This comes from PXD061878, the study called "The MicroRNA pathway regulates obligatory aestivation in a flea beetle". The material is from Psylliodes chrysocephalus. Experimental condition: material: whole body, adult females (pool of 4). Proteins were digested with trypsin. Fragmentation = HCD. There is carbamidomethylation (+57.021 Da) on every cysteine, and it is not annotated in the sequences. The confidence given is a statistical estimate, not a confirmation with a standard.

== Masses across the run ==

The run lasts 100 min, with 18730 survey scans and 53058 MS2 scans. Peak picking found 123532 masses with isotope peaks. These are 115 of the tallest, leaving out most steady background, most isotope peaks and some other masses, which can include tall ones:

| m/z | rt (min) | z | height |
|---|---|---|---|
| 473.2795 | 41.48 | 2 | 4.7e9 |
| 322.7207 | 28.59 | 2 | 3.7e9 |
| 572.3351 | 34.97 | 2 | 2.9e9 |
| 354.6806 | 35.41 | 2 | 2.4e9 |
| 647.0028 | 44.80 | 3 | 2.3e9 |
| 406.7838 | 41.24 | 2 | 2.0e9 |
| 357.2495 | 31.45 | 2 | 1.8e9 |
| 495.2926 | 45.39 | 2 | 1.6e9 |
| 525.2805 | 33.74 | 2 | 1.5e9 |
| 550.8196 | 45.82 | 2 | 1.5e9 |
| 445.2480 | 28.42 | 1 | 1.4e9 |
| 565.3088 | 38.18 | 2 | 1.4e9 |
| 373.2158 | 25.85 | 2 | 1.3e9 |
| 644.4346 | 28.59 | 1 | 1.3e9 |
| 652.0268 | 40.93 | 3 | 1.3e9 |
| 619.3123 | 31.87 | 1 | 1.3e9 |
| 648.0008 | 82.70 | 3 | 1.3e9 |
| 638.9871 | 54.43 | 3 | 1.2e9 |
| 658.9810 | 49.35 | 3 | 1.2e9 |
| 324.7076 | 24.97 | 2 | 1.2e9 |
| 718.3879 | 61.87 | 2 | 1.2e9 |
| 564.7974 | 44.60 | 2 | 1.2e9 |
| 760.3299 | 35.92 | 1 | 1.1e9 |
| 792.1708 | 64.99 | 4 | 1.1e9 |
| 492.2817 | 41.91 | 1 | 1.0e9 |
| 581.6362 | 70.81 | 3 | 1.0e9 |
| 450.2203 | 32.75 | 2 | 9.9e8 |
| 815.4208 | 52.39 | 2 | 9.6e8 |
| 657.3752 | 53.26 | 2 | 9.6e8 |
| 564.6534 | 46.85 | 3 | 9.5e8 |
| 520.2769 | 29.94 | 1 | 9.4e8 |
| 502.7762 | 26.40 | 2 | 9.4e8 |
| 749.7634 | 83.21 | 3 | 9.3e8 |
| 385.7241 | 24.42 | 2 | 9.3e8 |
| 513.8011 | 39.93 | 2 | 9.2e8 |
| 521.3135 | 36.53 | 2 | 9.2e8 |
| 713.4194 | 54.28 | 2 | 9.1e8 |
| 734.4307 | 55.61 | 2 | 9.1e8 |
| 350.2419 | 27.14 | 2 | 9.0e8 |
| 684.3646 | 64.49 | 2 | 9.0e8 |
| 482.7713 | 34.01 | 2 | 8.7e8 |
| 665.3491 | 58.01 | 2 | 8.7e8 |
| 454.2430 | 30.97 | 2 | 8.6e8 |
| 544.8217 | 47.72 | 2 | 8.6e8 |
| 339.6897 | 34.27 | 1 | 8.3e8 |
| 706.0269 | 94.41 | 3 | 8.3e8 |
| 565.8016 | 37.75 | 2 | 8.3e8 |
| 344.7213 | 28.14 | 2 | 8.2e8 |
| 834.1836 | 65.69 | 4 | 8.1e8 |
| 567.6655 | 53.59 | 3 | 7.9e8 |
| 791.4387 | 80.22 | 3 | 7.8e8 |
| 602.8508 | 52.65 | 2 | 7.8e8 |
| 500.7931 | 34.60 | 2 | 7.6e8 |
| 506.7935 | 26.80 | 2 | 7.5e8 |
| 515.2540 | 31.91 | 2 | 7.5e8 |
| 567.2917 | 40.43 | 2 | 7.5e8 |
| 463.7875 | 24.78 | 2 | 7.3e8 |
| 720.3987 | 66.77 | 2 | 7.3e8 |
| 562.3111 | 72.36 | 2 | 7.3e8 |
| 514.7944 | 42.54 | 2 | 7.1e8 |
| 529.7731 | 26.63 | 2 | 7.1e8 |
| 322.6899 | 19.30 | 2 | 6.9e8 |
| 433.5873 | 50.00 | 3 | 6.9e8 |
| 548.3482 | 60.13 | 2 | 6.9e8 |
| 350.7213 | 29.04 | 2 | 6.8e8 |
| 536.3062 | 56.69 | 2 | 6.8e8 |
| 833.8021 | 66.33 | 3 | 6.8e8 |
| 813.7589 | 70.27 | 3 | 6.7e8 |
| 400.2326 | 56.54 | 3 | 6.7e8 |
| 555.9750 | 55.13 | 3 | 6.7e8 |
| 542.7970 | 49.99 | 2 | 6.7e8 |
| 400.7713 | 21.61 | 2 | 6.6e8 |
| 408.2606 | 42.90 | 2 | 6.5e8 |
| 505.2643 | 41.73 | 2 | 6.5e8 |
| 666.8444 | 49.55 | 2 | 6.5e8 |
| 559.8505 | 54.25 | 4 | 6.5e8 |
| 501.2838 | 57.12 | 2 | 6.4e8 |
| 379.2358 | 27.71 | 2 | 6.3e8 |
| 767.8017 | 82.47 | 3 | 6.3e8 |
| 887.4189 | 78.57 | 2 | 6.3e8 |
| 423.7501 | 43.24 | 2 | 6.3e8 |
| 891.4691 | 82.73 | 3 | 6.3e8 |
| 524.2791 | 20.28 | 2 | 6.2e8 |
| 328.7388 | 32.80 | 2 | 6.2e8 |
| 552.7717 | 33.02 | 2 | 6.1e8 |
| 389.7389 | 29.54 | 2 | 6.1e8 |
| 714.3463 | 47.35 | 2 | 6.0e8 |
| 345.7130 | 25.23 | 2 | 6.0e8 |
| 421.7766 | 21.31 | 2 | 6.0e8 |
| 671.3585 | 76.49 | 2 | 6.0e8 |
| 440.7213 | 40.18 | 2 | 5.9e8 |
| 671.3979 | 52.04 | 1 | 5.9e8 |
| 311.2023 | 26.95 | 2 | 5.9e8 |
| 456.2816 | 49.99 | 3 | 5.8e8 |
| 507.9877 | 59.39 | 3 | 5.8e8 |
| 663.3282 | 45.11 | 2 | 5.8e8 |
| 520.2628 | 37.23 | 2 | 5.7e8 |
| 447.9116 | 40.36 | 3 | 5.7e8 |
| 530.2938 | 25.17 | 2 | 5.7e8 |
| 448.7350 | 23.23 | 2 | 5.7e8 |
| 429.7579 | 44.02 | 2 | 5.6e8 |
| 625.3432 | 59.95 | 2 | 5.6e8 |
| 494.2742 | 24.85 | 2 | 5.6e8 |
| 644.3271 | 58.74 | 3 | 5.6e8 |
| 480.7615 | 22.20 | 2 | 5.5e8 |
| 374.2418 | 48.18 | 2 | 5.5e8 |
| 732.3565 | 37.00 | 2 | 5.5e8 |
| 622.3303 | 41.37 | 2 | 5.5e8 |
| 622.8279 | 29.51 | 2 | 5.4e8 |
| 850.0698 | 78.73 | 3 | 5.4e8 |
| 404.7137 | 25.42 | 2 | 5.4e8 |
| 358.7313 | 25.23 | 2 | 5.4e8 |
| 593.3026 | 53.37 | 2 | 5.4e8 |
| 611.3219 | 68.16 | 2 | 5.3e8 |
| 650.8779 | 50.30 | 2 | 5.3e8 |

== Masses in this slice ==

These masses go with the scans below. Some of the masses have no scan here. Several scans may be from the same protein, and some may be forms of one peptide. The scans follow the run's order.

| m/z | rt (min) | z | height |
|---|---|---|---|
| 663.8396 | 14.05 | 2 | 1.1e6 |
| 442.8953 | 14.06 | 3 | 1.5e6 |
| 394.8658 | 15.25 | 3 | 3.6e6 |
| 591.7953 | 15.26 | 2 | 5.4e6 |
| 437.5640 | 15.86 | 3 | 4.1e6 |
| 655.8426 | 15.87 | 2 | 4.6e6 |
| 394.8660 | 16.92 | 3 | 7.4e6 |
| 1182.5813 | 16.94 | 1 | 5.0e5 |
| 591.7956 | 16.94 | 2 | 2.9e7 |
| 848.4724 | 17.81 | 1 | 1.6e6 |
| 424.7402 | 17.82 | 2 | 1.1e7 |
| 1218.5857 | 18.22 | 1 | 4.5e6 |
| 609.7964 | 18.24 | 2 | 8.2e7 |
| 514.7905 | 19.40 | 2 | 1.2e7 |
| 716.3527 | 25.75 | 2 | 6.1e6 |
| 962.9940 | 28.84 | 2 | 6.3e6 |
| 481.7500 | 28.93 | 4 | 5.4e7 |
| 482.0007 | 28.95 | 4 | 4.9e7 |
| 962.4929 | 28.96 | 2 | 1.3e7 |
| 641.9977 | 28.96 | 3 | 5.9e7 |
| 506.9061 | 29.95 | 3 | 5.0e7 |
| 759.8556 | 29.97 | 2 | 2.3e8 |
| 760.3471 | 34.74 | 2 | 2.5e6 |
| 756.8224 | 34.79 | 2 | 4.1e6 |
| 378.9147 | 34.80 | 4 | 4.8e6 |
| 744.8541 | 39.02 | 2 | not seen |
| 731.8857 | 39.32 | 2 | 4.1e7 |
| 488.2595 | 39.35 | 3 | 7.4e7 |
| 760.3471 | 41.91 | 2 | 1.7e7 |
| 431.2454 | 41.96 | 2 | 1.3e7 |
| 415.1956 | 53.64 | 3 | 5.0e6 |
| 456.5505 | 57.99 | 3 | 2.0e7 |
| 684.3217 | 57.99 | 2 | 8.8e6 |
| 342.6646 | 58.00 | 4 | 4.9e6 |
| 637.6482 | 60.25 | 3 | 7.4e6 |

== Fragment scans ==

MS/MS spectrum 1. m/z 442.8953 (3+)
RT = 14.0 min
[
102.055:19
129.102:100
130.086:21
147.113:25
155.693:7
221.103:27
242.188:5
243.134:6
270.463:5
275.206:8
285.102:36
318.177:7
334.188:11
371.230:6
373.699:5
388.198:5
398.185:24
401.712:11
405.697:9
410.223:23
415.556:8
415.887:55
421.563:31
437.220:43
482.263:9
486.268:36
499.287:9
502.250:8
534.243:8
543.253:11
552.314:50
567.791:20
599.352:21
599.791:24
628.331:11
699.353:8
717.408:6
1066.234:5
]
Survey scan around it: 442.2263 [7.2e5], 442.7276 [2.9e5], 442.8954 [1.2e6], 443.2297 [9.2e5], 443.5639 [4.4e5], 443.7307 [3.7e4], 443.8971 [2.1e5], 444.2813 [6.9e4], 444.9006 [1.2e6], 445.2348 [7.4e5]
Call: KLEQEM(ox)GGYKK 0.99
Protein: Myosin heavy chain, muscle (PSYICH_LOCUS1747, A0A9P0CBR1)
Peak identities: 147.113 -> y1+, 275.206 -> y2+, 552.314 -> y5+, 699.353 -> y6+, 543.253 -> y9++, 599.791 -> y10++, 242.188 -> b2+, 371.230 -> b3+, 499.287 -> b4+, 628.331 -> b5+, 129.102 -> y1-H2O+, 130.086 -> y1-NH3+, 405.697 -> y7-H2O++, 534.243 -> y9-H2O++, 567.791 -> y10-CH4SO++, 482.263 -> b4-NH3+, 421.563 -> parent-CH4SO+++, 437.220 -> parent-NH3+++, 102.055 -> E immonium

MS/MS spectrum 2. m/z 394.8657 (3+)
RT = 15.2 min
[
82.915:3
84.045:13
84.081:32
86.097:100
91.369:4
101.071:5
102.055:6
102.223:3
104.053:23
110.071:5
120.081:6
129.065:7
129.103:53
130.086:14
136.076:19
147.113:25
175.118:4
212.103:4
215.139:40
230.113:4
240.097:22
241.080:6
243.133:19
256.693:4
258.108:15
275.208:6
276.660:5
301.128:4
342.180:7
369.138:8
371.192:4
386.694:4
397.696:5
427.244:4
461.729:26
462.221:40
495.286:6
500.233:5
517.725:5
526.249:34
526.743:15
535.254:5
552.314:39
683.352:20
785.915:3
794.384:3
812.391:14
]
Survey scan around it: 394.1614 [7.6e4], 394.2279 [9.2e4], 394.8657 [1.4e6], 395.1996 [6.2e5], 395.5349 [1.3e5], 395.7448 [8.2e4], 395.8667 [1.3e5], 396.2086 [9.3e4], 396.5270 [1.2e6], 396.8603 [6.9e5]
Compared with scan 1, the neutral mass is about 144.09 Da lighter. The peaks in common include that scan's y1+, y2+ and y5+.
Call: LEQEMGGYKK 0.99
Protein: Myosin heavy chain, muscle (PSYICH_LOCUS1747, A0A9P0CBR1)
Peak identities: 147.113 -> y1+, 275.208 -> y2+, 495.286 -> y4+, 552.314 -> y5+, 276.660 -> y5++, 683.352 -> y6+, 342.180 -> y6++, 812.391 -> y7+, 535.254 -> y9++, 243.133 -> b2+, 371.192 -> b3+, 500.233 -> b4+, 129.103 -> y1-H2O+, 130.086 -> y1-NH3+, 794.384 -> y7-H2O+, 397.696 -> y7-H2O++, 461.729 -> y8-H2O++, 462.221 -> y8-NH3++, 526.249 -> y9-H2O++, 526.743 -> y9-NH3++, 215.139 -> a2+, 230.113 -> internal-EQ-CO, 240.097 -> internal-EQ-H2O, 258.108 -> internal-EQ, 84.045 -> E-H2O immonium, 84.081 -> K-NH3 immonium, 86.097 -> L/I immonium, 101.071 -> Q immonium, 102.055 -> E immonium, 104.053 -> M immonium, 136.076 -> Y immonium

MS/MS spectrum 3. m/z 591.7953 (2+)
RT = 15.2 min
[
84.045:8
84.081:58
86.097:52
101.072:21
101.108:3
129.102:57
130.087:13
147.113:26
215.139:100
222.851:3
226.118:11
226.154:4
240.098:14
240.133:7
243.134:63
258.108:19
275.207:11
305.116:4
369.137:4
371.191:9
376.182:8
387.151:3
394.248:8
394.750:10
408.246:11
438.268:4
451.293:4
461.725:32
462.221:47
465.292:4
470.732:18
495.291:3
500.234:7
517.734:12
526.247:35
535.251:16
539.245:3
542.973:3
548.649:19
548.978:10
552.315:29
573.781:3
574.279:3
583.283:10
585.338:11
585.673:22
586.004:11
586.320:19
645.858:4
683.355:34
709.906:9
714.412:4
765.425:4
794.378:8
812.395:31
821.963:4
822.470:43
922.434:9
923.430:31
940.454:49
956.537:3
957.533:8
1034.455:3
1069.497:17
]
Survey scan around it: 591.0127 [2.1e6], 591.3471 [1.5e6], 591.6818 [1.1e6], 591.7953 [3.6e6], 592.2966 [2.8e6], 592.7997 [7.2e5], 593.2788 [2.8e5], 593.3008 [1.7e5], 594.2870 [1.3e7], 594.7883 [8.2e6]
Same neutral mass as scan 2, at another charge and at about the same time. Shared peaks include that scan's b4+, y1+, y2+, y4+, y5+, y6+, y7+ and y9++.
Call: LEQEMGGYKK 0.99
Protein: Myosin heavy chain, muscle (PSYICH_LOCUS1747, A0A9P0CBR1)
Peak identities: 147.113 -> y1+, 275.207 -> y2+, 438.268 -> y3+, 495.291 -> y4+, 552.315 -> y5+, 683.355 -> y6+, 812.395 -> y7+, 940.454 -> y8+, 470.732 -> y8++, 1069.497 -> y9+, 535.251 -> y9++, 243.134 -> b2+, 371.191 -> b3+, 500.234 -> b4+, 129.102 -> y1-H2O+, 130.087 -> y1-NH3+, 794.378 -> y7-H2O+, 922.434 -> y8-H2O+, 923.430 -> y8-NH3+, 461.725 -> y8-H2O++, 462.221 -> y8-NH3++, 526.247 -> y9-H2O++, 215.139 -> a2+, 583.283 -> parent-NH3++, 240.098 -> internal-EQ-H2O, 258.108 -> internal-EQ, 387.151 -> internal-EQE, 84.045 -> E-H2O immonium, 84.081 -> K-NH3 immonium, 86.097 -> L/I immonium, 101.072 -> Q immonium, 101.108 -> K immonium

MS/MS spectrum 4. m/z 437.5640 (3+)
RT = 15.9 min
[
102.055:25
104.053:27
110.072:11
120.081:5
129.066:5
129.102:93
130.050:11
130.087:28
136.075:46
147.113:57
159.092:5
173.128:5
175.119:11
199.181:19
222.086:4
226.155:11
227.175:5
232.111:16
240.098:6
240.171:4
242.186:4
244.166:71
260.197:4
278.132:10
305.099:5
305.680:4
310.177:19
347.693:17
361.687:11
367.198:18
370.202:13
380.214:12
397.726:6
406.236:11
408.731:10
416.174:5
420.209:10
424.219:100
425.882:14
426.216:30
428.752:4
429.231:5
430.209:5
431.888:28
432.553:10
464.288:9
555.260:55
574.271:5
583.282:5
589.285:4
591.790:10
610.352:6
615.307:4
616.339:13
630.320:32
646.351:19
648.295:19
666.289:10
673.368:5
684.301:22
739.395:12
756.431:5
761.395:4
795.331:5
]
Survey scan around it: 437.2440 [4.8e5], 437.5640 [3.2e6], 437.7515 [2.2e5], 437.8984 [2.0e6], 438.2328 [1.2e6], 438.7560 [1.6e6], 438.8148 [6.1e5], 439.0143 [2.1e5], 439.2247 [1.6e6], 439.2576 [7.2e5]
Call: KKLEQEMGGYK 0.99
Protein: Myosin heavy chain, muscle (PSYICH_LOCUS1747, A0A9P0CBR1)
Peak identities: 147.113 -> y1+, 310.177 -> y2+, 367.198 -> y3+, 424.219 -> y4+, 555.260 -> y5+, 278.132 -> y5++, 684.301 -> y6+, 591.790 -> y10++, 129.102 -> b2++, 756.431 -> b6+, 130.087 -> y1-NH3+, 666.289 -> y6-H2O+, 795.331 -> y7-NH3+, 583.282 -> y10-NH3++, 240.171 -> b2-NH3+, 610.352 -> b5-NH3+, 305.680 -> b5-NH3++, 739.395 -> b6-NH3+, 370.202 -> b6-NH3++, 574.271 -> b10-NH3++, 431.888 -> parent-NH3+++, 242.186 -> internal-KL, 102.055 -> E immonium, 104.053 -> M immonium, 136.075 -> Y immonium

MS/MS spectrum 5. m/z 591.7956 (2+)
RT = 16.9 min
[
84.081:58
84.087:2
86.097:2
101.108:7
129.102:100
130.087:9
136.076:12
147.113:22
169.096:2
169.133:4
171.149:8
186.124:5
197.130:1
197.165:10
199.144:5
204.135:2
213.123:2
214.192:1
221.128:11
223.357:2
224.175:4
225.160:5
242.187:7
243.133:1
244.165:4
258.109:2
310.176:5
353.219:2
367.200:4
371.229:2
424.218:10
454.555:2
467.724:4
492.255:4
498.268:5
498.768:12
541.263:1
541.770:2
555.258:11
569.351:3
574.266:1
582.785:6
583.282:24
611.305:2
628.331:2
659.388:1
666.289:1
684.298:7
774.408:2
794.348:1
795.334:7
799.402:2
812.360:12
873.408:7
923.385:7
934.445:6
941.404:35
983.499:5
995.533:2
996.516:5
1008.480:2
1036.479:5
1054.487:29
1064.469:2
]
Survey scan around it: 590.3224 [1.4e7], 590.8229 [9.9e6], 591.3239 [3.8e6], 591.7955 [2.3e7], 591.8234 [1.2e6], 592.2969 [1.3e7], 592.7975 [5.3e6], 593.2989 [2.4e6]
Against scan 4, this peptide measures about 128.09 Da lighter. The peaks in common include that scan's y1+, y2+, y3+, y4+, y5+ and y6+. Shifted by that mass: that scan's b6+ to 628.331 (b5+ here).
Call: KLEQEMGGYK 0.99
Protein: Myosin heavy chain, muscle (PSYICH_LOCUS1747, A0A9P0CBR1)
Peak identities: 147.113 -> y1+, 310.176 -> y2+, 367.200 -> y3+, 424.218 -> y4+, 555.258 -> y5+, 684.298 -> y6+, 812.360 -> y7+, 941.404 -> y8+, 1054.487 -> y9+, 242.187 -> b2+, 371.229 -> b3+, 628.331 -> b5+, 873.408 -> b8+, 1036.479 -> b9+, 129.102 -> y1-H2O+, 130.087 -> y1-NH3+, 666.289 -> y6-H2O+, 794.348 -> y7-H2O+, 795.334 -> y7-NH3+, 923.385 -> y8-H2O+, 224.175 -> b2-H2O+, 225.160 -> b2-NH3+, 353.219 -> b3-H2O+, 611.305 -> b5-NH3+, 101.108 -> a1+, 214.192 -> a2+, 1008.480 -> a9+, 582.785 -> parent-H2O++, 583.282 -> parent-NH3++, 243.133 -> internal-LE, 258.109 -> internal-EQ, 84.081 -> K-NH3 immonium, 86.097 -> L/I immonium, 136.076 -> Y immonium

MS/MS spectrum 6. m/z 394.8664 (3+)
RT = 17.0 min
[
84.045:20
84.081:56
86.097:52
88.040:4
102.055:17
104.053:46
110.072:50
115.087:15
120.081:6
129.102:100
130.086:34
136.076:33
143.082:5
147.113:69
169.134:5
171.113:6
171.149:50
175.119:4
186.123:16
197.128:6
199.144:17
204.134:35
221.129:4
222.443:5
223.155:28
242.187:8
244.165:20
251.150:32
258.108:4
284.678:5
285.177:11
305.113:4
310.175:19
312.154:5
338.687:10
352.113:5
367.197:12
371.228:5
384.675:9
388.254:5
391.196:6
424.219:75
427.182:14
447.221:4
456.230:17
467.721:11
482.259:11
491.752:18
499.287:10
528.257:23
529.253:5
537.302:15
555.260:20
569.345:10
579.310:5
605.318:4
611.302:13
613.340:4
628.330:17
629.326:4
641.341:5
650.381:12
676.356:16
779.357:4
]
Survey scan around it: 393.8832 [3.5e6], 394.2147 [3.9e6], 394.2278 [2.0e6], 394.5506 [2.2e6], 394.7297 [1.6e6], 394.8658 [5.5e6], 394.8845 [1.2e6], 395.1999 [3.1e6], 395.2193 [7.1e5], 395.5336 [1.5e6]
The same neutral mass as scan 5, in a different charge state and at about the same time. Shared peaks include that scan's b2+, b3+, b5+, y1+, y2+, y3+, y4+ and y5+.
Call: KLEQEMGGYK 0.99
Protein: Myosin heavy chain, muscle (PSYICH_LOCUS1747, A0A9P0CBR1)
Peak identities: 147.113 -> y1+, 310.175 -> y2+, 367.197 -> y3+, 424.219 -> y4+, 555.260 -> y5+, 242.187 -> b2+, 371.228 -> b3+, 499.287 -> b4+, 628.330 -> b5+, 129.102 -> y1-H2O+, 130.086 -> y1-NH3+, 482.259 -> b4-NH3+, 611.302 -> b5-NH3+, 84.045 -> E-H2O immonium, 84.081 -> K-NH3 immonium, 86.097 -> L/I immonium, 102.055 -> E immonium, 104.053 -> M immonium, 136.076 -> Y immonium

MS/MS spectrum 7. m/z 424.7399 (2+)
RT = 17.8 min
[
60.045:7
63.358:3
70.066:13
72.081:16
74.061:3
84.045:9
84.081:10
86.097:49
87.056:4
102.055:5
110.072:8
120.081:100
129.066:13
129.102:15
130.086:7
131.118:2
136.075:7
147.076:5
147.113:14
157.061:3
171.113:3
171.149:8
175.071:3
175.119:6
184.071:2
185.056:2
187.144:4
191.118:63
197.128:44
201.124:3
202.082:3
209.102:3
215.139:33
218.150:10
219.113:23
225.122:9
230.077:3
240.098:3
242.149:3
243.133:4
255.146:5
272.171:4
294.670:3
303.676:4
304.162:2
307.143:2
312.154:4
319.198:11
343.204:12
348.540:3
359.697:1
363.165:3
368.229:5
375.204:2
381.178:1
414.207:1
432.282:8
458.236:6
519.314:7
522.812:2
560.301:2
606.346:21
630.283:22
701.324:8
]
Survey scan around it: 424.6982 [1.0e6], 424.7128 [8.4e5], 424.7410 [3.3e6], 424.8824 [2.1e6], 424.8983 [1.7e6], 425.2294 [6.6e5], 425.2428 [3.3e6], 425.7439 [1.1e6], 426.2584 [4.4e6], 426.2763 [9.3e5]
Call: EISSLTAK 0.99
Protein: Myosin heavy chain, muscle (PSYICH_LOCUS1747, A0A9P0CBR1)
Peak identities: 147.113 -> y1+, 218.150 -> y2+, 319.198 -> y3+, 432.282 -> y4+, 519.314 -> y5+, 606.346 -> y6+, 303.676 -> y6++, 243.133 -> b2+, 129.102 -> y1-H2O+, 130.086 -> y1-NH3+, 201.124 -> y2-NH3+, 294.670 -> y6-H2O++, 225.122 -> b2-H2O+, 312.154 -> b3-H2O+, 102.055 -> a1+, 215.139 -> a2+, 60.045 -> S immonium, 74.061 -> T immonium, 84.045 -> E-H2O immonium, 84.081 -> K-NH3 immonium, 86.097 -> L/I immonium

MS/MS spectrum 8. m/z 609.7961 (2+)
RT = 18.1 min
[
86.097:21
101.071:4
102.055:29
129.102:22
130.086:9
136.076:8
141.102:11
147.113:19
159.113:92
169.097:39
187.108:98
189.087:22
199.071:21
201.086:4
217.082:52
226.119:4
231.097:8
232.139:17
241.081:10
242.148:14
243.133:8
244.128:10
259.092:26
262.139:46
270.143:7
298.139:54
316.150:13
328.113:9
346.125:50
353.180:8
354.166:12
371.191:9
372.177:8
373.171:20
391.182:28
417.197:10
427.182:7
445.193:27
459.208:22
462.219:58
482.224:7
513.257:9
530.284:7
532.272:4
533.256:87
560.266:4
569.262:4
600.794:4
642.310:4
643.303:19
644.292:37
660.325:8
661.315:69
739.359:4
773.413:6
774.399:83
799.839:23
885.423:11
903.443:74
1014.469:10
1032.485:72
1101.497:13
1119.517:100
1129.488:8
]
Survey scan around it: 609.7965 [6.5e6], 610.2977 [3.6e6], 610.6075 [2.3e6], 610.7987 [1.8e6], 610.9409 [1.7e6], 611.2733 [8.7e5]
Call: VSEELQAAEDK 0.99
Protein: Myosin heavy chain, muscle (PSYICH_LOCUS1747, A0A9P0CBR1)
Peak identities: 147.113 -> y1+, 262.139 -> y2+, 391.182 -> y3+, 462.219 -> y4+, 533.256 -> y5+, 661.315 -> y6+, 774.399 -> y7+, 903.443 -> y8+, 1032.485 -> y9+, 1119.517 -> y10+, 560.266 -> y10++, 187.108 -> b2+, 316.150 -> b3+, 445.193 -> b4+, 129.102 -> y1-H2O+, 130.086 -> y1-NH3+, 244.128 -> y2-H2O+, 373.171 -> y3-H2O+, 643.303 -> y6-H2O+, 644.292 -> y6-NH3+, 885.423 -> y8-H2O+, 1014.469 -> y9-H2O+, 1101.497 -> y10-H2O+, 169.097 -> b2-H2O+, 298.139 -> b3-H2O+, 427.182 -> b4-H2O+, 739.359 -> b7-H2O+, 159.113 -> a2+, 417.197 -> a4+, 600.794 -> parent-H2O++, 189.087 -> internal-SE-CO, 199.071 -> internal-SE-H2O, 201.086 -> internal-AE, 217.082 -> internal-SE, 231.097 -> internal-EE-CO, 241.081 -> internal-EE-H2O, 242.148 -> internal-LQ, 243.133 -> internal-EL, 259.092 -> internal-EE, 328.113 -> internal-SEE-H2O, 346.125 -> internal-SEE, 353.180 -> internal-ELQ-H2O, 354.166 -> internal-EEL-H2O, 371.191 -> internal-ELQ, 372.177 -> internal-EEL, 459.208 -> internal-SEEL, 86.097 -> L/I immonium, 101.071 -> Q immonium, 102.055 -> E immonium

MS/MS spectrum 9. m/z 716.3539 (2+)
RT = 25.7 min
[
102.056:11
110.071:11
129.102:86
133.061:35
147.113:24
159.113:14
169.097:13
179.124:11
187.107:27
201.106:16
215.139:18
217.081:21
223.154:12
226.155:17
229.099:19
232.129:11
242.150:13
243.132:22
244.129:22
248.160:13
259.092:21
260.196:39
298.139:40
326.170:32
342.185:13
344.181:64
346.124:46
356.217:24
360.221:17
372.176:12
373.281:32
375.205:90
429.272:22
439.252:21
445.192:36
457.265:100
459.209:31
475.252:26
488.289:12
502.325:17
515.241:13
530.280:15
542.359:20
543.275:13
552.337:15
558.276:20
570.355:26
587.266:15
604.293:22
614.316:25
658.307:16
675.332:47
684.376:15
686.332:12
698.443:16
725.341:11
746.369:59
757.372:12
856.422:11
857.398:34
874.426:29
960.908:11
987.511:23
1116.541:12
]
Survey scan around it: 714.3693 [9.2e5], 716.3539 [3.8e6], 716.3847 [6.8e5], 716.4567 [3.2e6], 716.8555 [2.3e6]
Against scan 8, the neutral mass is about 213.12 Da heavier. Recurring here: scan 8's b2+ and b4+. Moved by the same mass: that scan's y1+ to 360.221 (y3+ here), y2+ to 475.252 (y4+ here), y3+ to 604.293 (y5+ here), y4+ to 675.332 (y6+ here), y5+ to 746.369 (y7+ here).
Call: VSEELQAAEDKVN 0.99
Protein: Myosin heavy chain, muscle (PSYICH_LOCUS1747, A0A9P0CBR1)
Peak identities: 133.061 -> y1+, 232.129 -> y2+, 360.221 -> y3+, 475.252 -> y4+, 604.293 -> y5+, 675.332 -> y6+, 746.369 -> y7+, 874.426 -> y8+, 987.511 -> y9+, 1116.541 -> y10+, 187.107 -> b2+, 445.192 -> b4+, 558.276 -> b5+, 686.332 -> b6+, 757.372 -> b7+, 587.266 -> y5-NH3+, 658.307 -> y6-NH3+, 856.422 -> y8-H2O+, 857.398 -> y8-NH3+, 169.097 -> b2-H2O+, 298.139 -> b3-H2O+, 159.113 -> a2+, 530.280 -> a5+, 346.124 -> internal-SEE, 372.176 -> internal-EEL, 459.209 -> internal-SEEL, 102.056 -> E immonium

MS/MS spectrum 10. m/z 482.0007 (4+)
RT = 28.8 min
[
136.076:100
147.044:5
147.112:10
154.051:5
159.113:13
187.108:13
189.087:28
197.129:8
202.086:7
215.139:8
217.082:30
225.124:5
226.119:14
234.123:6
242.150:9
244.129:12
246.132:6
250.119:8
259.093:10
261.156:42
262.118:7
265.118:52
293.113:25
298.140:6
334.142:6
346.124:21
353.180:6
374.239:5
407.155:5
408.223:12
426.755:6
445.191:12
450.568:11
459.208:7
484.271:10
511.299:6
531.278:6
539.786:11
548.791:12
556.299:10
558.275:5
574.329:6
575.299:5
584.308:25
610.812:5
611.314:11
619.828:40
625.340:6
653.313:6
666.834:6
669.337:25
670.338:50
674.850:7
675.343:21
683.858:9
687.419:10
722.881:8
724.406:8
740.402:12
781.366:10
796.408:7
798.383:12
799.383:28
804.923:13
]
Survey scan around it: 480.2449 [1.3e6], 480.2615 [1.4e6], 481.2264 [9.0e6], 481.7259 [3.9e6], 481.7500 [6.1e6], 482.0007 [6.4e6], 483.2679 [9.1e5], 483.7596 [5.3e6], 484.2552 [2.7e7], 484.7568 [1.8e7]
Call: VSEELQAAEDKVNHLNK picked at isotope +1 0.99
Protein: Myosin heavy chain, muscle (PSYICH_LOCUS1747, A0A9P0CBR1)
Peak identities: 147.112 -> y1+, 261.156 -> y2+, 374.239 -> y3+, 511.299 -> y4+, 625.340 -> y5+, 724.406 -> y6+, 426.755 -> y7++, 484.271 -> y8++, 548.791 -> y9++, 584.308 -> y10++, 619.828 -> y11++, 683.858 -> y12++, 740.402 -> y13++, 804.923 -> y14++, 187.108 -> b2+, 445.191 -> b4+, 558.275 -> b5+, 244.129 -> y2-NH3+, 539.786 -> y9-H2O++, 575.299 -> y10-H2O++, 611.314 -> y11-NH3++, 674.850 -> y12-H2O++, 675.343 -> y12-NH3++, 796.408 -> y14-NH3++, 298.140 -> b3-H2O+, 159.113 -> a2+, 346.124 -> internal-SEE, 459.208 -> internal-SEEL

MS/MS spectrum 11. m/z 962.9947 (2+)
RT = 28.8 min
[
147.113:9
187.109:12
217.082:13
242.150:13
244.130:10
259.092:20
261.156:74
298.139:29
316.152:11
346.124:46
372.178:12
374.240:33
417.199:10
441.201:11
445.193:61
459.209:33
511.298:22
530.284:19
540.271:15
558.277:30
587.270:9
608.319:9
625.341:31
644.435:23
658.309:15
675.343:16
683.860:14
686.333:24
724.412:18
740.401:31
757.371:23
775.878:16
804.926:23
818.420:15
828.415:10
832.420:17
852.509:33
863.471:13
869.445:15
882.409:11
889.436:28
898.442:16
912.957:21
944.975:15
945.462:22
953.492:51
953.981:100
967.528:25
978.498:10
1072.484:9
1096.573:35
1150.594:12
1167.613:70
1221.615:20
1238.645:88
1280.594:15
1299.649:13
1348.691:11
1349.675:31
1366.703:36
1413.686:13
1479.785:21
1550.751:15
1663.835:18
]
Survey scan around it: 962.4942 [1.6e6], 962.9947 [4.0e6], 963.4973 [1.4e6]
Call: VSEELQAAEDKVNHLNK picked at isotope +1 0.99
Protein: Myosin heavy chain, muscle (PSYICH_LOCUS1747, A0A9P0CBR1)
Peak identities: 147.113 -> y1+, 261.156 -> y2+, 374.240 -> y3+, 511.298 -> y4+, 625.341 -> y5+, 724.412 -> y6+, 852.509 -> y7+, 967.528 -> y8+, 1096.573 -> y9+, 1167.613 -> y10+, 1238.645 -> y11+, 1366.703 -> y12+, 683.860 -> y12++, 1479.785 -> y13+, 740.401 -> y13++, 804.926 -> y14++, 869.445 -> y15++, 912.957 -> y16++, 187.109 -> b2+, 316.152 -> b3+, 445.193 -> b4+, 558.277 -> b5+, 686.333 -> b6+, 757.371 -> b7+, 828.415 -> b8+, 1072.484 -> b10+, 1299.649 -> b12+, 1413.686 -> b13+, 1550.751 -> b14+, 775.878 -> b14++, 1663.835 -> b15+, 832.420 -> b15++, 889.436 -> b16++, 244.130 -> y2-NH3+, 608.319 -> y5-NH3+, 1150.594 -> y10-NH3+, 1221.615 -> y11-NH3+, 1348.691 -> y12-H2O+, 1349.675 -> y12-NH3+, 675.343 -> y12-NH3++, 298.139 -> b3-H2O+, 540.271 -> b5-H2O+, 417.199 -> a4+, 530.284 -> a5+, 953.492 -> parent-H2O++, 953.981 -> parent-NH3++, 217.082 -> internal-SE, 242.150 -> internal-LQ, 259.092 -> internal-EE, 346.124 -> internal-SEE, 372.178 -> internal-EEL, 459.209 -> internal-SEEL

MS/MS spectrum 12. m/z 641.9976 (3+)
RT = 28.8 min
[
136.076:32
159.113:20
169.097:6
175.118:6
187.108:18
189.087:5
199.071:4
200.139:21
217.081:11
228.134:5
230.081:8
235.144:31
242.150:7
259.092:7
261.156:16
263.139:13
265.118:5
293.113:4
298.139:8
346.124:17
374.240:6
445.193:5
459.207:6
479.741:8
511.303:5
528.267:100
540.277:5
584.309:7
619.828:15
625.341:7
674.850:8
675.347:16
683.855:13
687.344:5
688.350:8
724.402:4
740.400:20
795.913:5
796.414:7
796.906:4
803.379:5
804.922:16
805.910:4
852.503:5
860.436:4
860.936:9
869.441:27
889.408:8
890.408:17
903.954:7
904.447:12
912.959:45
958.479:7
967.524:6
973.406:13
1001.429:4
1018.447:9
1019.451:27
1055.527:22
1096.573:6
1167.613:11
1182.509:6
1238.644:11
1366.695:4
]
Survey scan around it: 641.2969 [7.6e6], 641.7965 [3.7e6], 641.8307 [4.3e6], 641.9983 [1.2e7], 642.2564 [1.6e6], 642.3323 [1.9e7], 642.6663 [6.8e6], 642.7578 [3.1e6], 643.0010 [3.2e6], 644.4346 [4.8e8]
Relative to scan 9, this peptide measures about 492.28 Da heavier. The peaks in common include scan 9's b2+ and b4+. Moved by the same mass: that scan's y1+ to 625.341 (y5+ here), y2+ to 724.402 (y6+ here), y3+ to 852.503 (y7+ here), y4+ to 967.524 (y8+ here), y5+ to 1096.573 (y9+ here).
Call: VSEELQAAEDKVNHLNK 0.99
Protein: Myosin heavy chain, muscle (PSYICH_LOCUS1747, A0A9P0CBR1)
Peak identities: 261.156 -> y2+, 374.240 -> y3+, 511.303 -> y4+, 625.341 -> y5+, 724.402 -> y6+, 852.503 -> y7+, 967.524 -> y8+, 1096.573 -> y9+, 1167.613 -> y10+, 584.309 -> y10++, 1238.644 -> y11+, 619.828 -> y11++, 1366.695 -> y12+, 683.855 -> y12++, 740.400 -> y13++, 804.922 -> y14++, 869.441 -> y15++, 912.959 -> y16++, 187.108 -> b2+, 445.193 -> b4+, 674.850 -> y12-H2O++, 675.347 -> y12-NH3++, 795.913 -> y14-H2O++, 796.414 -> y14-NH3++, 860.436 -> y15-H2O++, 860.936 -> y15-NH3++, 903.954 -> y16-H2O++, 904.447 -> y16-NH3++, 169.097 -> b2-H2O+, 298.139 -> b3-H2O+, 159.113 -> a2+, 189.087 -> internal-SE-CO, 199.071 -> internal-SE-H2O, 200.139 -> internal-LN-CO, 217.081 -> internal-SE, 228.134 -> internal-LN, 242.150 -> internal-LQ, 259.092 -> internal-EE, 346.124 -> internal-SEE, 459.207 -> internal-SEEL
Probable second peptide in the scan: VYESDFYTTR, charge 2, m/z 640.79; its peaks: 175.118 -> y1+, 263.139 -> b2+, 540.277 -> y4+, 687.344 -> y5+, 889.408 -> y7+, 1018.447 -> y8+

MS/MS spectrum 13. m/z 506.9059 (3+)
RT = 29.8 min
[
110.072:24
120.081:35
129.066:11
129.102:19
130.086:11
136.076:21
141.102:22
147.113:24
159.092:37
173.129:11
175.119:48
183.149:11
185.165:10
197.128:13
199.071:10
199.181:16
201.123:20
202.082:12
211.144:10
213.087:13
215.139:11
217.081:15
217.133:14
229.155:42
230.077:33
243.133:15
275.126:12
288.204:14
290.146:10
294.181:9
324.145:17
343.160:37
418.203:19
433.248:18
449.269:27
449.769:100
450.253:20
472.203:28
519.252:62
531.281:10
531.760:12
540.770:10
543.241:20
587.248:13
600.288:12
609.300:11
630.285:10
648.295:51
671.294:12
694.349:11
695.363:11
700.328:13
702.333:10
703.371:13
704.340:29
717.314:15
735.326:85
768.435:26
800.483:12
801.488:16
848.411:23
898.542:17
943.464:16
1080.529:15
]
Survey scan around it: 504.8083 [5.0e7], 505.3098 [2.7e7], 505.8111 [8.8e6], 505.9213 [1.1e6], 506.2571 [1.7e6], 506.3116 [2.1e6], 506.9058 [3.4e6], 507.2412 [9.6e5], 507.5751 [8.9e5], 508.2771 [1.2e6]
Call: NDLEAQLSETQDR 0.99
Protein: Myosin heavy chain, muscle (PSYICH_LOCUS1747, A0A9P0CBR1)
Peak identities: 175.119 -> y1+, 290.146 -> y2+, 418.203 -> y3+, 519.252 -> y4+, 648.295 -> y5+, 735.326 -> y6+, 848.411 -> y7+, 230.077 -> b2+, 343.160 -> b3+, 472.203 -> b4+, 543.241 -> b5+, 671.294 -> b6+, 630.285 -> y5-H2O+, 717.314 -> y6-H2O+, 202.082 -> a2+

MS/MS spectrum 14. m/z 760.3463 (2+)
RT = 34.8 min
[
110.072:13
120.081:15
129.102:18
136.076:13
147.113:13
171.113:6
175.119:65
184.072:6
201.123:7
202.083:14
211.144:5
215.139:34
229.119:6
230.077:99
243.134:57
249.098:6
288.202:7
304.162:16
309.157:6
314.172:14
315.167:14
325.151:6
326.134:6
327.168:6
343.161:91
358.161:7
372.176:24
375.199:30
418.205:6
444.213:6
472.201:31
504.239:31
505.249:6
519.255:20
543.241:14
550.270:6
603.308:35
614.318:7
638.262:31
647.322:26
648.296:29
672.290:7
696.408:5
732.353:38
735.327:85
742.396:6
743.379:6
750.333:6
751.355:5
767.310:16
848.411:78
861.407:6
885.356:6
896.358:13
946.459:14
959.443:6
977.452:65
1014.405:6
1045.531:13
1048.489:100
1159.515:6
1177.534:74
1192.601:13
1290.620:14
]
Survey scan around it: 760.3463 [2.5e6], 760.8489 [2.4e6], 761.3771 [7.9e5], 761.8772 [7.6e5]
Against scan 13, this peptide measures about 0.98 Da heavier. Shared peaks include that scan's b4+, b5+, y1+, y3+, y4+, y5+, y6+ and y7+. Shifted by that mass: that scan's b6+ to 672.290.
Call: NDLEAQ(deam)LSETQDR 0.99
Protein: Myosin heavy chain, muscle (PSYICH_LOCUS1747, A0A9P0CBR1)
Peak identities: 175.119 -> y1+, 418.205 -> y3+, 519.255 -> y4+, 648.296 -> y5+, 735.327 -> y6+, 848.411 -> y7+, 977.452 -> y8+, 1048.489 -> y9+, 1177.534 -> y10+, 1290.620 -> y11+, 230.077 -> b2+, 343.161 -> b3+, 472.201 -> b4+, 543.241 -> b5+, 672.290 -> b6+, 959.443 -> y8-H2O+, 1159.515 -> y10-H2O+, 325.151 -> b3-H2O+, 326.134 -> b3-NH3+, 202.083 -> a2+, 315.167 -> a3+, 201.123 -> internal-LS, 215.139 -> internal-LE-CO, 229.119 -> internal-DL, 243.134 -> internal-LE, 314.172 -> internal-LEA, 358.161 -> internal-DLE

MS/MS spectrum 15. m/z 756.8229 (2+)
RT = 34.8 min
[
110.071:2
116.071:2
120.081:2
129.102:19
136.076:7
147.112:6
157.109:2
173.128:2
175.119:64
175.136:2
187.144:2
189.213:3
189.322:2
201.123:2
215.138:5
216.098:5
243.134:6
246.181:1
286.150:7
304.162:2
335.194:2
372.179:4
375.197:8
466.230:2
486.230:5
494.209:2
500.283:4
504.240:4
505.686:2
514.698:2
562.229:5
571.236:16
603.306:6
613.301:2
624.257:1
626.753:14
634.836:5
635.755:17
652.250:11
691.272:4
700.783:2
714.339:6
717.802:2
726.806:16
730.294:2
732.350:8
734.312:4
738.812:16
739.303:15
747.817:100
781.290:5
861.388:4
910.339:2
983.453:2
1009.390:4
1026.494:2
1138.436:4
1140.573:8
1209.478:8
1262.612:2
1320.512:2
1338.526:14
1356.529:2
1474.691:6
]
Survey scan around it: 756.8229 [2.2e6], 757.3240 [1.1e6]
Call: IEELEEEVEAER with a calcium ion in place of two protons (+37.947 Da) (unlocalised) 0.90
Protein: Myosin heavy chain, muscle (PSYICH_LOCUS1747, A0A9P0CBR1)
Peak identities: 175.119 -> y1+, 304.162 -> y2+, 375.197 -> y3+, 504.240 -> y4+, 603.306 -> y5+, 732.350 -> y6+, 861.388 -> y7+, 514.698 -> y8++, 571.236 -> y9++, 635.755 -> y10++, 243.134 -> b2+, 372.179 -> b3+, 652.250 -> b5+, 781.290 -> b6+, 910.339 -> b7+, 1009.390 -> b8+, 1138.436 -> b9+, 1209.478 -> b10+, 1338.526 -> b11+, 157.109 -> y1-H2O+, 286.150 -> y2-H2O+, 486.230 -> y4-H2O+, 714.339 -> y6-H2O+, 505.686 -> y8-H2O++, 562.229 -> y9-H2O++, 626.753 -> y10-H2O++, 691.272 -> y11-H2O++, 1320.512 -> b11-H2O+, 215.138 -> a2+, 624.257 -> a5+, 747.817 -> parent-H2O++

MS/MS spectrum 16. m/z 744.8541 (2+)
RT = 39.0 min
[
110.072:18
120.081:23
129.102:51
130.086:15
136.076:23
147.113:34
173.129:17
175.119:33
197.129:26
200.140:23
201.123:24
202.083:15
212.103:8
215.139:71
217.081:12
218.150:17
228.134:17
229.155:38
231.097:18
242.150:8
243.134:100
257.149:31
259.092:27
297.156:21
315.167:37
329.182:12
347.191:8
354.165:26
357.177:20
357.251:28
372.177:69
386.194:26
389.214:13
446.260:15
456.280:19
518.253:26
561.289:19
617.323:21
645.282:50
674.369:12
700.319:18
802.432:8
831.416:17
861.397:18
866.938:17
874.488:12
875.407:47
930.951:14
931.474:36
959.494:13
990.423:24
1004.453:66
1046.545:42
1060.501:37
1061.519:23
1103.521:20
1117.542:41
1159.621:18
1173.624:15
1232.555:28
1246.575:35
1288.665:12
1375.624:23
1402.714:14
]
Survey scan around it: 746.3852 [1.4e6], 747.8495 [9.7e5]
Relative to scan 15, this peptide measures about 23.94 Da lighter. Recurring here: scan 15's b2+, b3+ and y1+.
Call: IEELEEEVEAE(me)R 0.85
Protein: Myosin heavy chain, muscle (PSYICH_LOCUS1747, A0A9P0CBR1)
Peak identities: 175.119 -> y1+, 389.214 -> y3+, 518.253 -> y4+, 617.323 -> y5+, 875.407 -> y7+, 1004.453 -> y8+, 1117.542 -> y9+, 1246.575 -> y10+, 1375.624 -> y11+, 243.134 -> b2+, 372.177 -> b3+, 354.165 -> b3-H2O+, 215.139 -> a2+

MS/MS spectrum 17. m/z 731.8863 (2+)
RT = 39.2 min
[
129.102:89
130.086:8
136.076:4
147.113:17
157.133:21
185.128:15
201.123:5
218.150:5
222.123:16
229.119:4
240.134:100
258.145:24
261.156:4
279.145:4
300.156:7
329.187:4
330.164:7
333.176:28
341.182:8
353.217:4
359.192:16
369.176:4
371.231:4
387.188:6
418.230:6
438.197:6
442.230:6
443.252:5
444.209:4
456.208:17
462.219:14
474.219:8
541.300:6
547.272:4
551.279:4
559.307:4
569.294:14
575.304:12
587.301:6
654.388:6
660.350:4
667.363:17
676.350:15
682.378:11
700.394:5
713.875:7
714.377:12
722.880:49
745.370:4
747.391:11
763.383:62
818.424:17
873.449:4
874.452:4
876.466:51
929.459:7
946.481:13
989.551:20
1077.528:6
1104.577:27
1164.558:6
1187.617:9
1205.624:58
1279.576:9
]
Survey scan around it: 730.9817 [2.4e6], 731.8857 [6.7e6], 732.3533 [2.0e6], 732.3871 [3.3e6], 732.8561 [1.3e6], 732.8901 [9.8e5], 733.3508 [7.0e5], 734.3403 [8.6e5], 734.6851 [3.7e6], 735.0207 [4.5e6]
Call: EKTDLLSTLEGEK 0.99
Protein: Myosin heavy chain, muscle (PSYICH_LOCUS1747, A0A9P0CBR1)
Peak identities: 147.113 -> y1+, 333.176 -> y3+, 462.219 -> y4+, 575.304 -> y5+, 676.350 -> y6+, 763.383 -> y7+, 876.466 -> y8+, 989.551 -> y9+, 1104.577 -> y10+, 1205.624 -> y11+, 667.363 -> y12++, 258.145 -> b2+, 359.192 -> b3+, 474.219 -> b4+, 587.301 -> b5+, 1187.617 -> b11+, 129.102 -> y1-H2O+, 130.086 -> y1-NH3+, 444.209 -> y4-H2O+, 330.164 -> y6-NH3++, 745.370 -> y7-H2O+, 240.134 -> b2-H2O+, 341.182 -> b3-H2O+, 456.208 -> b4-H2O+, 569.294 -> b5-H2O+, 682.378 -> b6-H2O+, 559.307 -> a5+, 722.880 -> parent-H2O++, 201.123 -> internal-LS, 229.119 -> internal-DL, 300.156 -> internal-LEG, 443.252 -> internal-TDLL

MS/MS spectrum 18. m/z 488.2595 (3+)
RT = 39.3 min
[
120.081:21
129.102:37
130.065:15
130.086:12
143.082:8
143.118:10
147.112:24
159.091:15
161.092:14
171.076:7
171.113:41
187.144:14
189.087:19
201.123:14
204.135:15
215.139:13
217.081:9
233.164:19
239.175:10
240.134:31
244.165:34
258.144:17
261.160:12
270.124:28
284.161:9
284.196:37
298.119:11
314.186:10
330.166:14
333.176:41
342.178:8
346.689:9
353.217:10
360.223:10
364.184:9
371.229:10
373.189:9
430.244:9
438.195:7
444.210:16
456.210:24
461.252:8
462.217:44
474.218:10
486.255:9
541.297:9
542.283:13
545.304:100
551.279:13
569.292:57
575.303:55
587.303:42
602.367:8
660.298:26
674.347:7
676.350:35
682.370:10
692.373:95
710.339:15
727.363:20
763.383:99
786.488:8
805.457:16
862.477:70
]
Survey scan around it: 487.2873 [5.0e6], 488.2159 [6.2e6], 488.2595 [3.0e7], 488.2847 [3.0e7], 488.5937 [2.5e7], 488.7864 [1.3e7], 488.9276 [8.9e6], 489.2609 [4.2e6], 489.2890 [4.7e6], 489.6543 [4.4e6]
The same neutral mass as scan 17, in a different charge state and at about the same time. The peaks in common include that scan's b4+, b5+, y1+, y3+, y4+, y5+, y6+ and y7+.
Call: EKTDLLSTLEGEK 0.99
Protein: Myosin heavy chain, muscle (PSYICH_LOCUS1747, A0A9P0CBR1)
Peak identities: 147.112 -> y1+, 333.176 -> y3+, 462.217 -> y4+, 575.303 -> y5+, 676.350 -> y6+, 763.383 -> y7+, 258.144 -> b2+, 474.218 -> b4+, 587.303 -> b5+, 129.102 -> y1-H2O+, 130.086 -> y1-NH3+, 444.210 -> y4-H2O+, 330.166 -> y6-NH3++, 373.189 -> y7-H2O++, 240.134 -> b2-H2O+, 456.210 -> b4-H2O+, 569.292 -> b5-H2O+, 682.370 -> b6-H2O+

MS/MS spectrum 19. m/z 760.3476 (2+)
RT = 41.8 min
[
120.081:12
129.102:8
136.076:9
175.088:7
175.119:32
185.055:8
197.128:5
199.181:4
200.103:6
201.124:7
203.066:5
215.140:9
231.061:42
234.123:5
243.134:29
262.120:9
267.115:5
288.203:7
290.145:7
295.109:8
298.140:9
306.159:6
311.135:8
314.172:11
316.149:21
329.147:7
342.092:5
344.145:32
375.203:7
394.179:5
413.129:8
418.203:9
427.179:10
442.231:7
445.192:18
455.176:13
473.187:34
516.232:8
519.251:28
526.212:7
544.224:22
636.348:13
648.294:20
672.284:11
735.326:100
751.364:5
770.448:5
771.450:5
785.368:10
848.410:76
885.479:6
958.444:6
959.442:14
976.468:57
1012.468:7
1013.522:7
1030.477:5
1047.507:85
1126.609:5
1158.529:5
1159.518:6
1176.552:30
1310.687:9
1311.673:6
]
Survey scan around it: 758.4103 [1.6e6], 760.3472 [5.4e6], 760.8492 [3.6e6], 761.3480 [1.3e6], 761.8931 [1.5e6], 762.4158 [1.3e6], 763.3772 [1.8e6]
Same precursor as scan 14, but 7 min later. A modification may sit on another residue here, which would move the fragments between the two sites. Recurring here: that scan's b6+, y1+, y3+, y4+, y5+, y6+ and y7+.
Call: N(deam)DLEAQLSETQDR 0.99
Protein: Myosin heavy chain, muscle (PSYICH_LOCUS1747, A0A9P0CBR1)
Peak identities: 175.119 -> y1+, 290.145 -> y2+, 418.203 -> y3+, 519.251 -> y4+, 648.294 -> y5+, 735.326 -> y6+, 848.410 -> y7+, 976.468 -> y8+, 1047.507 -> y9+, 1176.552 -> y10+, 231.061 -> b2+, 344.145 -> b3+, 473.187 -> b4+, 544.224 -> b5+, 672.284 -> b6+, 785.368 -> b7+, 959.442 -> y8-NH3+, 1030.477 -> y9-NH3+, 1158.529 -> y10-H2O+, 1159.518 -> y10-NH3+, 455.176 -> b4-H2O+, 526.212 -> b5-H2O+, 203.066 -> a2+, 316.149 -> a3+, 445.192 -> a4+, 516.232 -> a5+, 200.103 -> internal-AQ, 201.124 -> internal-LS, 215.140 -> internal-LE-CO, 243.134 -> internal-LE, 311.135 -> internal-EAQ-H2O, 314.172 -> internal-LEA, 329.147 -> internal-EAQ, 442.231 -> internal-LEAQ

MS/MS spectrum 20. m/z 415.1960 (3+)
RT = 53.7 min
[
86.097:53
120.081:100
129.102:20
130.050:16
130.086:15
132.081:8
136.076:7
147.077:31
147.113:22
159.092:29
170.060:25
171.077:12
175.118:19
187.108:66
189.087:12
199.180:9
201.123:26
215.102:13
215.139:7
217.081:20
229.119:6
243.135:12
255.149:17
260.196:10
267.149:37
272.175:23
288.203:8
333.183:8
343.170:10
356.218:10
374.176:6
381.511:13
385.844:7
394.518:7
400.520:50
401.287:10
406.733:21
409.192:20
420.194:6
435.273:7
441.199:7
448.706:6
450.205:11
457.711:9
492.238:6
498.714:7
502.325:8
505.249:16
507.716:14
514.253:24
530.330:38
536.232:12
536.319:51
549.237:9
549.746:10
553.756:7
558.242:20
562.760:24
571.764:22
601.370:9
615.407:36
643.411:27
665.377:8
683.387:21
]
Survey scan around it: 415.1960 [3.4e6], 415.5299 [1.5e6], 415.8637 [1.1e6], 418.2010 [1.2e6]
Call: TDLLSTLEGEK plus a calcium ion in place of two protons (+37.947 Da), site not determined 0.90
Protein: Myosin heavy chain, muscle (PSYICH_LOCUS1747, A0A9P0CBR1)
Peak identities: 147.113 -> y1+, 457.711 -> y8++, 514.253 -> y9++, 343.170 -> y9+++, 571.764 -> y10++, 381.511 -> y10+++, 217.081 -> b2+, 129.102 -> y1-H2O+, 130.086 -> y1-NH3+, 448.706 -> y8-H2O++, 505.249 -> y9-H2O++, 562.760 -> y10-H2O++, 189.087 -> a2+, 409.192 -> parent-H2O+++, 86.097 -> L/I immonium

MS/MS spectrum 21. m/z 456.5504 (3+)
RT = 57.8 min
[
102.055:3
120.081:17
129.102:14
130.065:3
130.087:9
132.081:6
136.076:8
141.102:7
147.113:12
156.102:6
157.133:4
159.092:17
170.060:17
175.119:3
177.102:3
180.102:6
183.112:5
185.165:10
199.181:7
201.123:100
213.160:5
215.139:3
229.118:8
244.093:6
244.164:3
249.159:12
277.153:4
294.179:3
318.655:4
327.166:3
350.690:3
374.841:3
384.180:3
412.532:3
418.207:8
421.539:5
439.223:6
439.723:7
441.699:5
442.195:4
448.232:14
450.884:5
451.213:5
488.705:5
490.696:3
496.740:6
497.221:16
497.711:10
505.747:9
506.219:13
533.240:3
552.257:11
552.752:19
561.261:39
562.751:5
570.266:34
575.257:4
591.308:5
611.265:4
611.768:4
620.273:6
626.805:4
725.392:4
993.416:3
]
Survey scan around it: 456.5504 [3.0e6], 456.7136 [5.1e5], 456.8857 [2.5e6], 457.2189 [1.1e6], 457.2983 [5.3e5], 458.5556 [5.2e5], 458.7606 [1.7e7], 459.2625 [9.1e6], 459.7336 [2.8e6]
Call: DIEDLELNLQK with a calcium ion in place of two protons (+37.947 Da); the site is not settled 0.90
Protein: Myosin heavy chain, muscle (PSYICH_LOCUS1747, A0A9P0CBR1)
Peak identities: 147.113 -> y1+, 448.232 -> y7++, 505.747 -> y8++, 570.266 -> y9++, 626.805 -> y10++, 418.207 -> y10+++, 229.118 -> b2+, 129.102 -> y1-H2O+, 130.087 -> y1-NH3+, 439.223 -> y7-H2O++, 439.723 -> y7-NH3++, 496.740 -> y8-H2O++, 561.261 -> y9-H2O++, 201.123 -> a2+, 102.055 -> E immonium

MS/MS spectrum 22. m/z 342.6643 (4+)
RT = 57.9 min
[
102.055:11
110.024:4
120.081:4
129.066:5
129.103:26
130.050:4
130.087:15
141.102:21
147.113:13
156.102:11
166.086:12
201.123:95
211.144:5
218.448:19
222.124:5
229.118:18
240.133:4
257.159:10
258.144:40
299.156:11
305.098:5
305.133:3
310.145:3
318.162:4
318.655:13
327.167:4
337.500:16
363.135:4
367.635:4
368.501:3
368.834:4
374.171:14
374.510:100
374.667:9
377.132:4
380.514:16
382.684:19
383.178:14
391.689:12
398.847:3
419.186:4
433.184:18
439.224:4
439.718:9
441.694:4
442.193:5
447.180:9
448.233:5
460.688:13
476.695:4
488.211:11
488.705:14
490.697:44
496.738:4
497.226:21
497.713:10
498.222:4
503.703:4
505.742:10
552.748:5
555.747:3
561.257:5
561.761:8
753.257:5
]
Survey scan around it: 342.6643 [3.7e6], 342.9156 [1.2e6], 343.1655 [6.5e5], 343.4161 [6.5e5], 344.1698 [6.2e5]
Same neutral mass as scan 21, at another charge and at about the same time. The peaks in common include scan 21's b2+, y1+, y7++ and y8++.
Call: DIEDLELNLQK, carrying a calcium ion in place of two protons (+37.947 Da) at an undetermined site 0.90
Protein: Myosin heavy chain, muscle (PSYICH_LOCUS1747, A0A9P0CBR1)
Peak identities: 147.113 -> y1+, 391.689 -> y6++, 448.233 -> y7++, 505.742 -> y8++, 229.118 -> b2+, 753.257 -> b6+, 129.103 -> y1-H2O+, 130.087 -> y1-NH3+, 257.159 -> y2-H2O+, 258.144 -> y2-NH3+, 382.684 -> y6-H2O++, 383.178 -> y6-NH3++, 439.224 -> y7-H2O++, 439.718 -> y7-NH3++, 496.738 -> y8-H2O++, 497.226 -> y8-NH3++, 561.257 -> y9-H2O++, 561.761 -> y9-NH3++, 201.123 -> a2+, 102.055 -> E immonium

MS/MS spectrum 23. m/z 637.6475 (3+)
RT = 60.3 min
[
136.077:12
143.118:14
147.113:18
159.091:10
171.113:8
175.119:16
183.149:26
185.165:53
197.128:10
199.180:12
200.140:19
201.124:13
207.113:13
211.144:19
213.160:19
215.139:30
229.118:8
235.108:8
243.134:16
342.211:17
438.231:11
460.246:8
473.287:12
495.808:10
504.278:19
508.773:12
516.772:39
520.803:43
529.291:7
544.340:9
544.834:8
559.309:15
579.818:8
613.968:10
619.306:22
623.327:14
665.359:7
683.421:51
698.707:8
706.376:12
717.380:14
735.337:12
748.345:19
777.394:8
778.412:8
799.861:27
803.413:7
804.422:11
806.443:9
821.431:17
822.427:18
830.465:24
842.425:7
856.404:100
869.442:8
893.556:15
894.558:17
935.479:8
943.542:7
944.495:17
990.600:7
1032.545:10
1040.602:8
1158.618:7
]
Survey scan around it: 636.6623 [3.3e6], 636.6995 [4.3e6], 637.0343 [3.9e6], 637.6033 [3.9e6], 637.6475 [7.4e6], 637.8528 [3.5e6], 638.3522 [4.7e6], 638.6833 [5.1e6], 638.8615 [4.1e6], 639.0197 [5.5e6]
Call: AKLEQTLDELEDSLER, carrying a sodium ion in place of a proton (+21.982 Da) at an undetermined site 0.40
Protein: Myosin heavy chain, muscle (PSYICH_LOCUS1747, A0A9P0CBR1), if the peptide is right
Peak identities: 175.119 -> y1+, 504.278 -> y4+, 619.306 -> y5+, 748.345 -> y6+, 735.337 -> y12++, 799.861 -> y13++, 856.404 -> y14++, 613.968 -> y15+++, 200.140 -> b2+

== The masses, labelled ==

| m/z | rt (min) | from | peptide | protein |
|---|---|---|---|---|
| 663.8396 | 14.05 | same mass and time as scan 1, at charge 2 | KLEQEM(ox)GGYKK | Myosin heavy chain, muscle (A0A9P0CBR1) |
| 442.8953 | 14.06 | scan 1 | KLEQEM(ox)GGYKK | Myosin heavy chain, muscle (A0A9P0CBR1) |
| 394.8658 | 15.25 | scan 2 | LEQEMGGYKK | Myosin heavy chain, muscle (A0A9P0CBR1) |
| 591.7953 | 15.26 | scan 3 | LEQEMGGYKK | Myosin heavy chain, muscle (A0A9P0CBR1) |
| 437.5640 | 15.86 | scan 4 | KKLEQEMGGYK | Myosin heavy chain, muscle (A0A9P0CBR1) |
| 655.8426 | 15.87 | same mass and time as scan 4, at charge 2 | KKLEQEMGGYK | Myosin heavy chain, muscle (A0A9P0CBR1) |
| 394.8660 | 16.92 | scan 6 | KLEQEMGGYK | Myosin heavy chain, muscle (A0A9P0CBR1) |
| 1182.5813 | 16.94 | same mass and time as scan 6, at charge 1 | KLEQEMGGYK | Myosin heavy chain, muscle (A0A9P0CBR1) |
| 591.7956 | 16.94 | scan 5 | KLEQEMGGYK | Myosin heavy chain, muscle (A0A9P0CBR1) |
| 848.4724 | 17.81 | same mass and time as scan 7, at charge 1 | EISSLTAK | Myosin heavy chain, muscle (A0A9P0CBR1) |
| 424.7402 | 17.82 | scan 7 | EISSLTAK | Myosin heavy chain, muscle (A0A9P0CBR1) |
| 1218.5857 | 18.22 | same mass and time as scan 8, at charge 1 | VSEELQAAEDK | Myosin heavy chain, muscle (A0A9P0CBR1) |
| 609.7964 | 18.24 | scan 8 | VSEELQAAEDK | Myosin heavy chain, muscle (A0A9P0CBR1) |
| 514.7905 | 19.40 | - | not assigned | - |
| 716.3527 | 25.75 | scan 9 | VSEELQAAEDKVN | Myosin heavy chain, muscle (A0A9P0CBR1) |
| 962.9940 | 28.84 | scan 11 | VSEELQAAEDKVNHLNK picked at isotope +1 | Myosin heavy chain, muscle (A0A9P0CBR1) |
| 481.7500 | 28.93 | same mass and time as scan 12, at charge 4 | VSEELQAAEDKVNHLNK | Myosin heavy chain, muscle (A0A9P0CBR1) |
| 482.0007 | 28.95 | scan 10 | VSEELQAAEDKVNHLNK picked at isotope +1 | Myosin heavy chain, muscle (A0A9P0CBR1) |
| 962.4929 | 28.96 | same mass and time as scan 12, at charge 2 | VSEELQAAEDKVNHLNK | Myosin heavy chain, muscle (A0A9P0CBR1) |
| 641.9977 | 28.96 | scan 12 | VSEELQAAEDKVNHLNK | Myosin heavy chain, muscle (A0A9P0CBR1) |
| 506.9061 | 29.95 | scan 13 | NDLEAQLSETQDR | Myosin heavy chain, muscle (A0A9P0CBR1) |
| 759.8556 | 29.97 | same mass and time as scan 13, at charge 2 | NDLEAQLSETQDR | Myosin heavy chain, muscle (A0A9P0CBR1) |
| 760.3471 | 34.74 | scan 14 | NDLEAQ(deam)LSETQDR | Myosin heavy chain, muscle (A0A9P0CBR1) |
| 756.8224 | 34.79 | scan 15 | IEELEEEVEAER and a calcium ion in place of two protons (+37.947 Da), position not fixed by the fragments | Myosin heavy chain, muscle (A0A9P0CBR1) |
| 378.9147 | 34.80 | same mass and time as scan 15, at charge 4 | IEELEEEVEAER, carrying a calcium ion in place of two protons (+37.947 Da) at an undetermined site | Myosin heavy chain, muscle (A0A9P0CBR1) |
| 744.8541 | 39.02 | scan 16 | IEELEEEVEAE(me)R | Myosin heavy chain, muscle (A0A9P0CBR1) |
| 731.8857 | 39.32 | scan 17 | EKTDLLSTLEGEK | Myosin heavy chain, muscle (A0A9P0CBR1) |
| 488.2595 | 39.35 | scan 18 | EKTDLLSTLEGEK | Myosin heavy chain, muscle (A0A9P0CBR1) |
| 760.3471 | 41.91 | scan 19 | N(deam)DLEAQLSETQDR | Myosin heavy chain, muscle (A0A9P0CBR1) |
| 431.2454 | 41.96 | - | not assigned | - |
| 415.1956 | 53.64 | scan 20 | TDLLSTLEGEK, carrying a calcium ion in place of two protons (+37.947 Da) at an undetermined site | Myosin heavy chain, muscle (A0A9P0CBR1) |
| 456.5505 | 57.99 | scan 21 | DIEDLELNLQK with a calcium ion in place of two protons (+37.947 Da) (unlocalised) | Myosin heavy chain, muscle (A0A9P0CBR1) |
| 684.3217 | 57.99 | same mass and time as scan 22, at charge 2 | DIEDLELNLQK and a calcium ion in place of two protons (+37.947 Da), position not fixed by the fragments | Myosin heavy chain, muscle (A0A9P0CBR1) |
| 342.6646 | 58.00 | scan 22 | DIEDLELNLQK and a calcium ion in place of two protons (+37.947 Da), position not fixed by the fragments | Myosin heavy chain, muscle (A0A9P0CBR1) |
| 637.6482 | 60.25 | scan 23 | AKLEQTLDELEDSLER + a sodium ion in place of a proton (+21.982 Da) (site open) (only a guess) | Myosin heavy chain, muscle (A0A9P0CBR1), if the peptide is right |

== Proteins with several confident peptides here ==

- Scans 1, 2, 3, 4, 5, 6, 7, 8, 9, 10, 11, 12, 13, 14, 15, 16, 17, 18, 19, 20, 21 and 22: 13 peptides of Myosin heavy chain, muscle (PSYICH_LOCUS1747, A0A9P0CBR1). These scans cover residues 880-892, 910-922, 938-960, 1003-1019, 1083-1090 and 1112-1123 of its 1962 residues. Scan 23 may belong here too.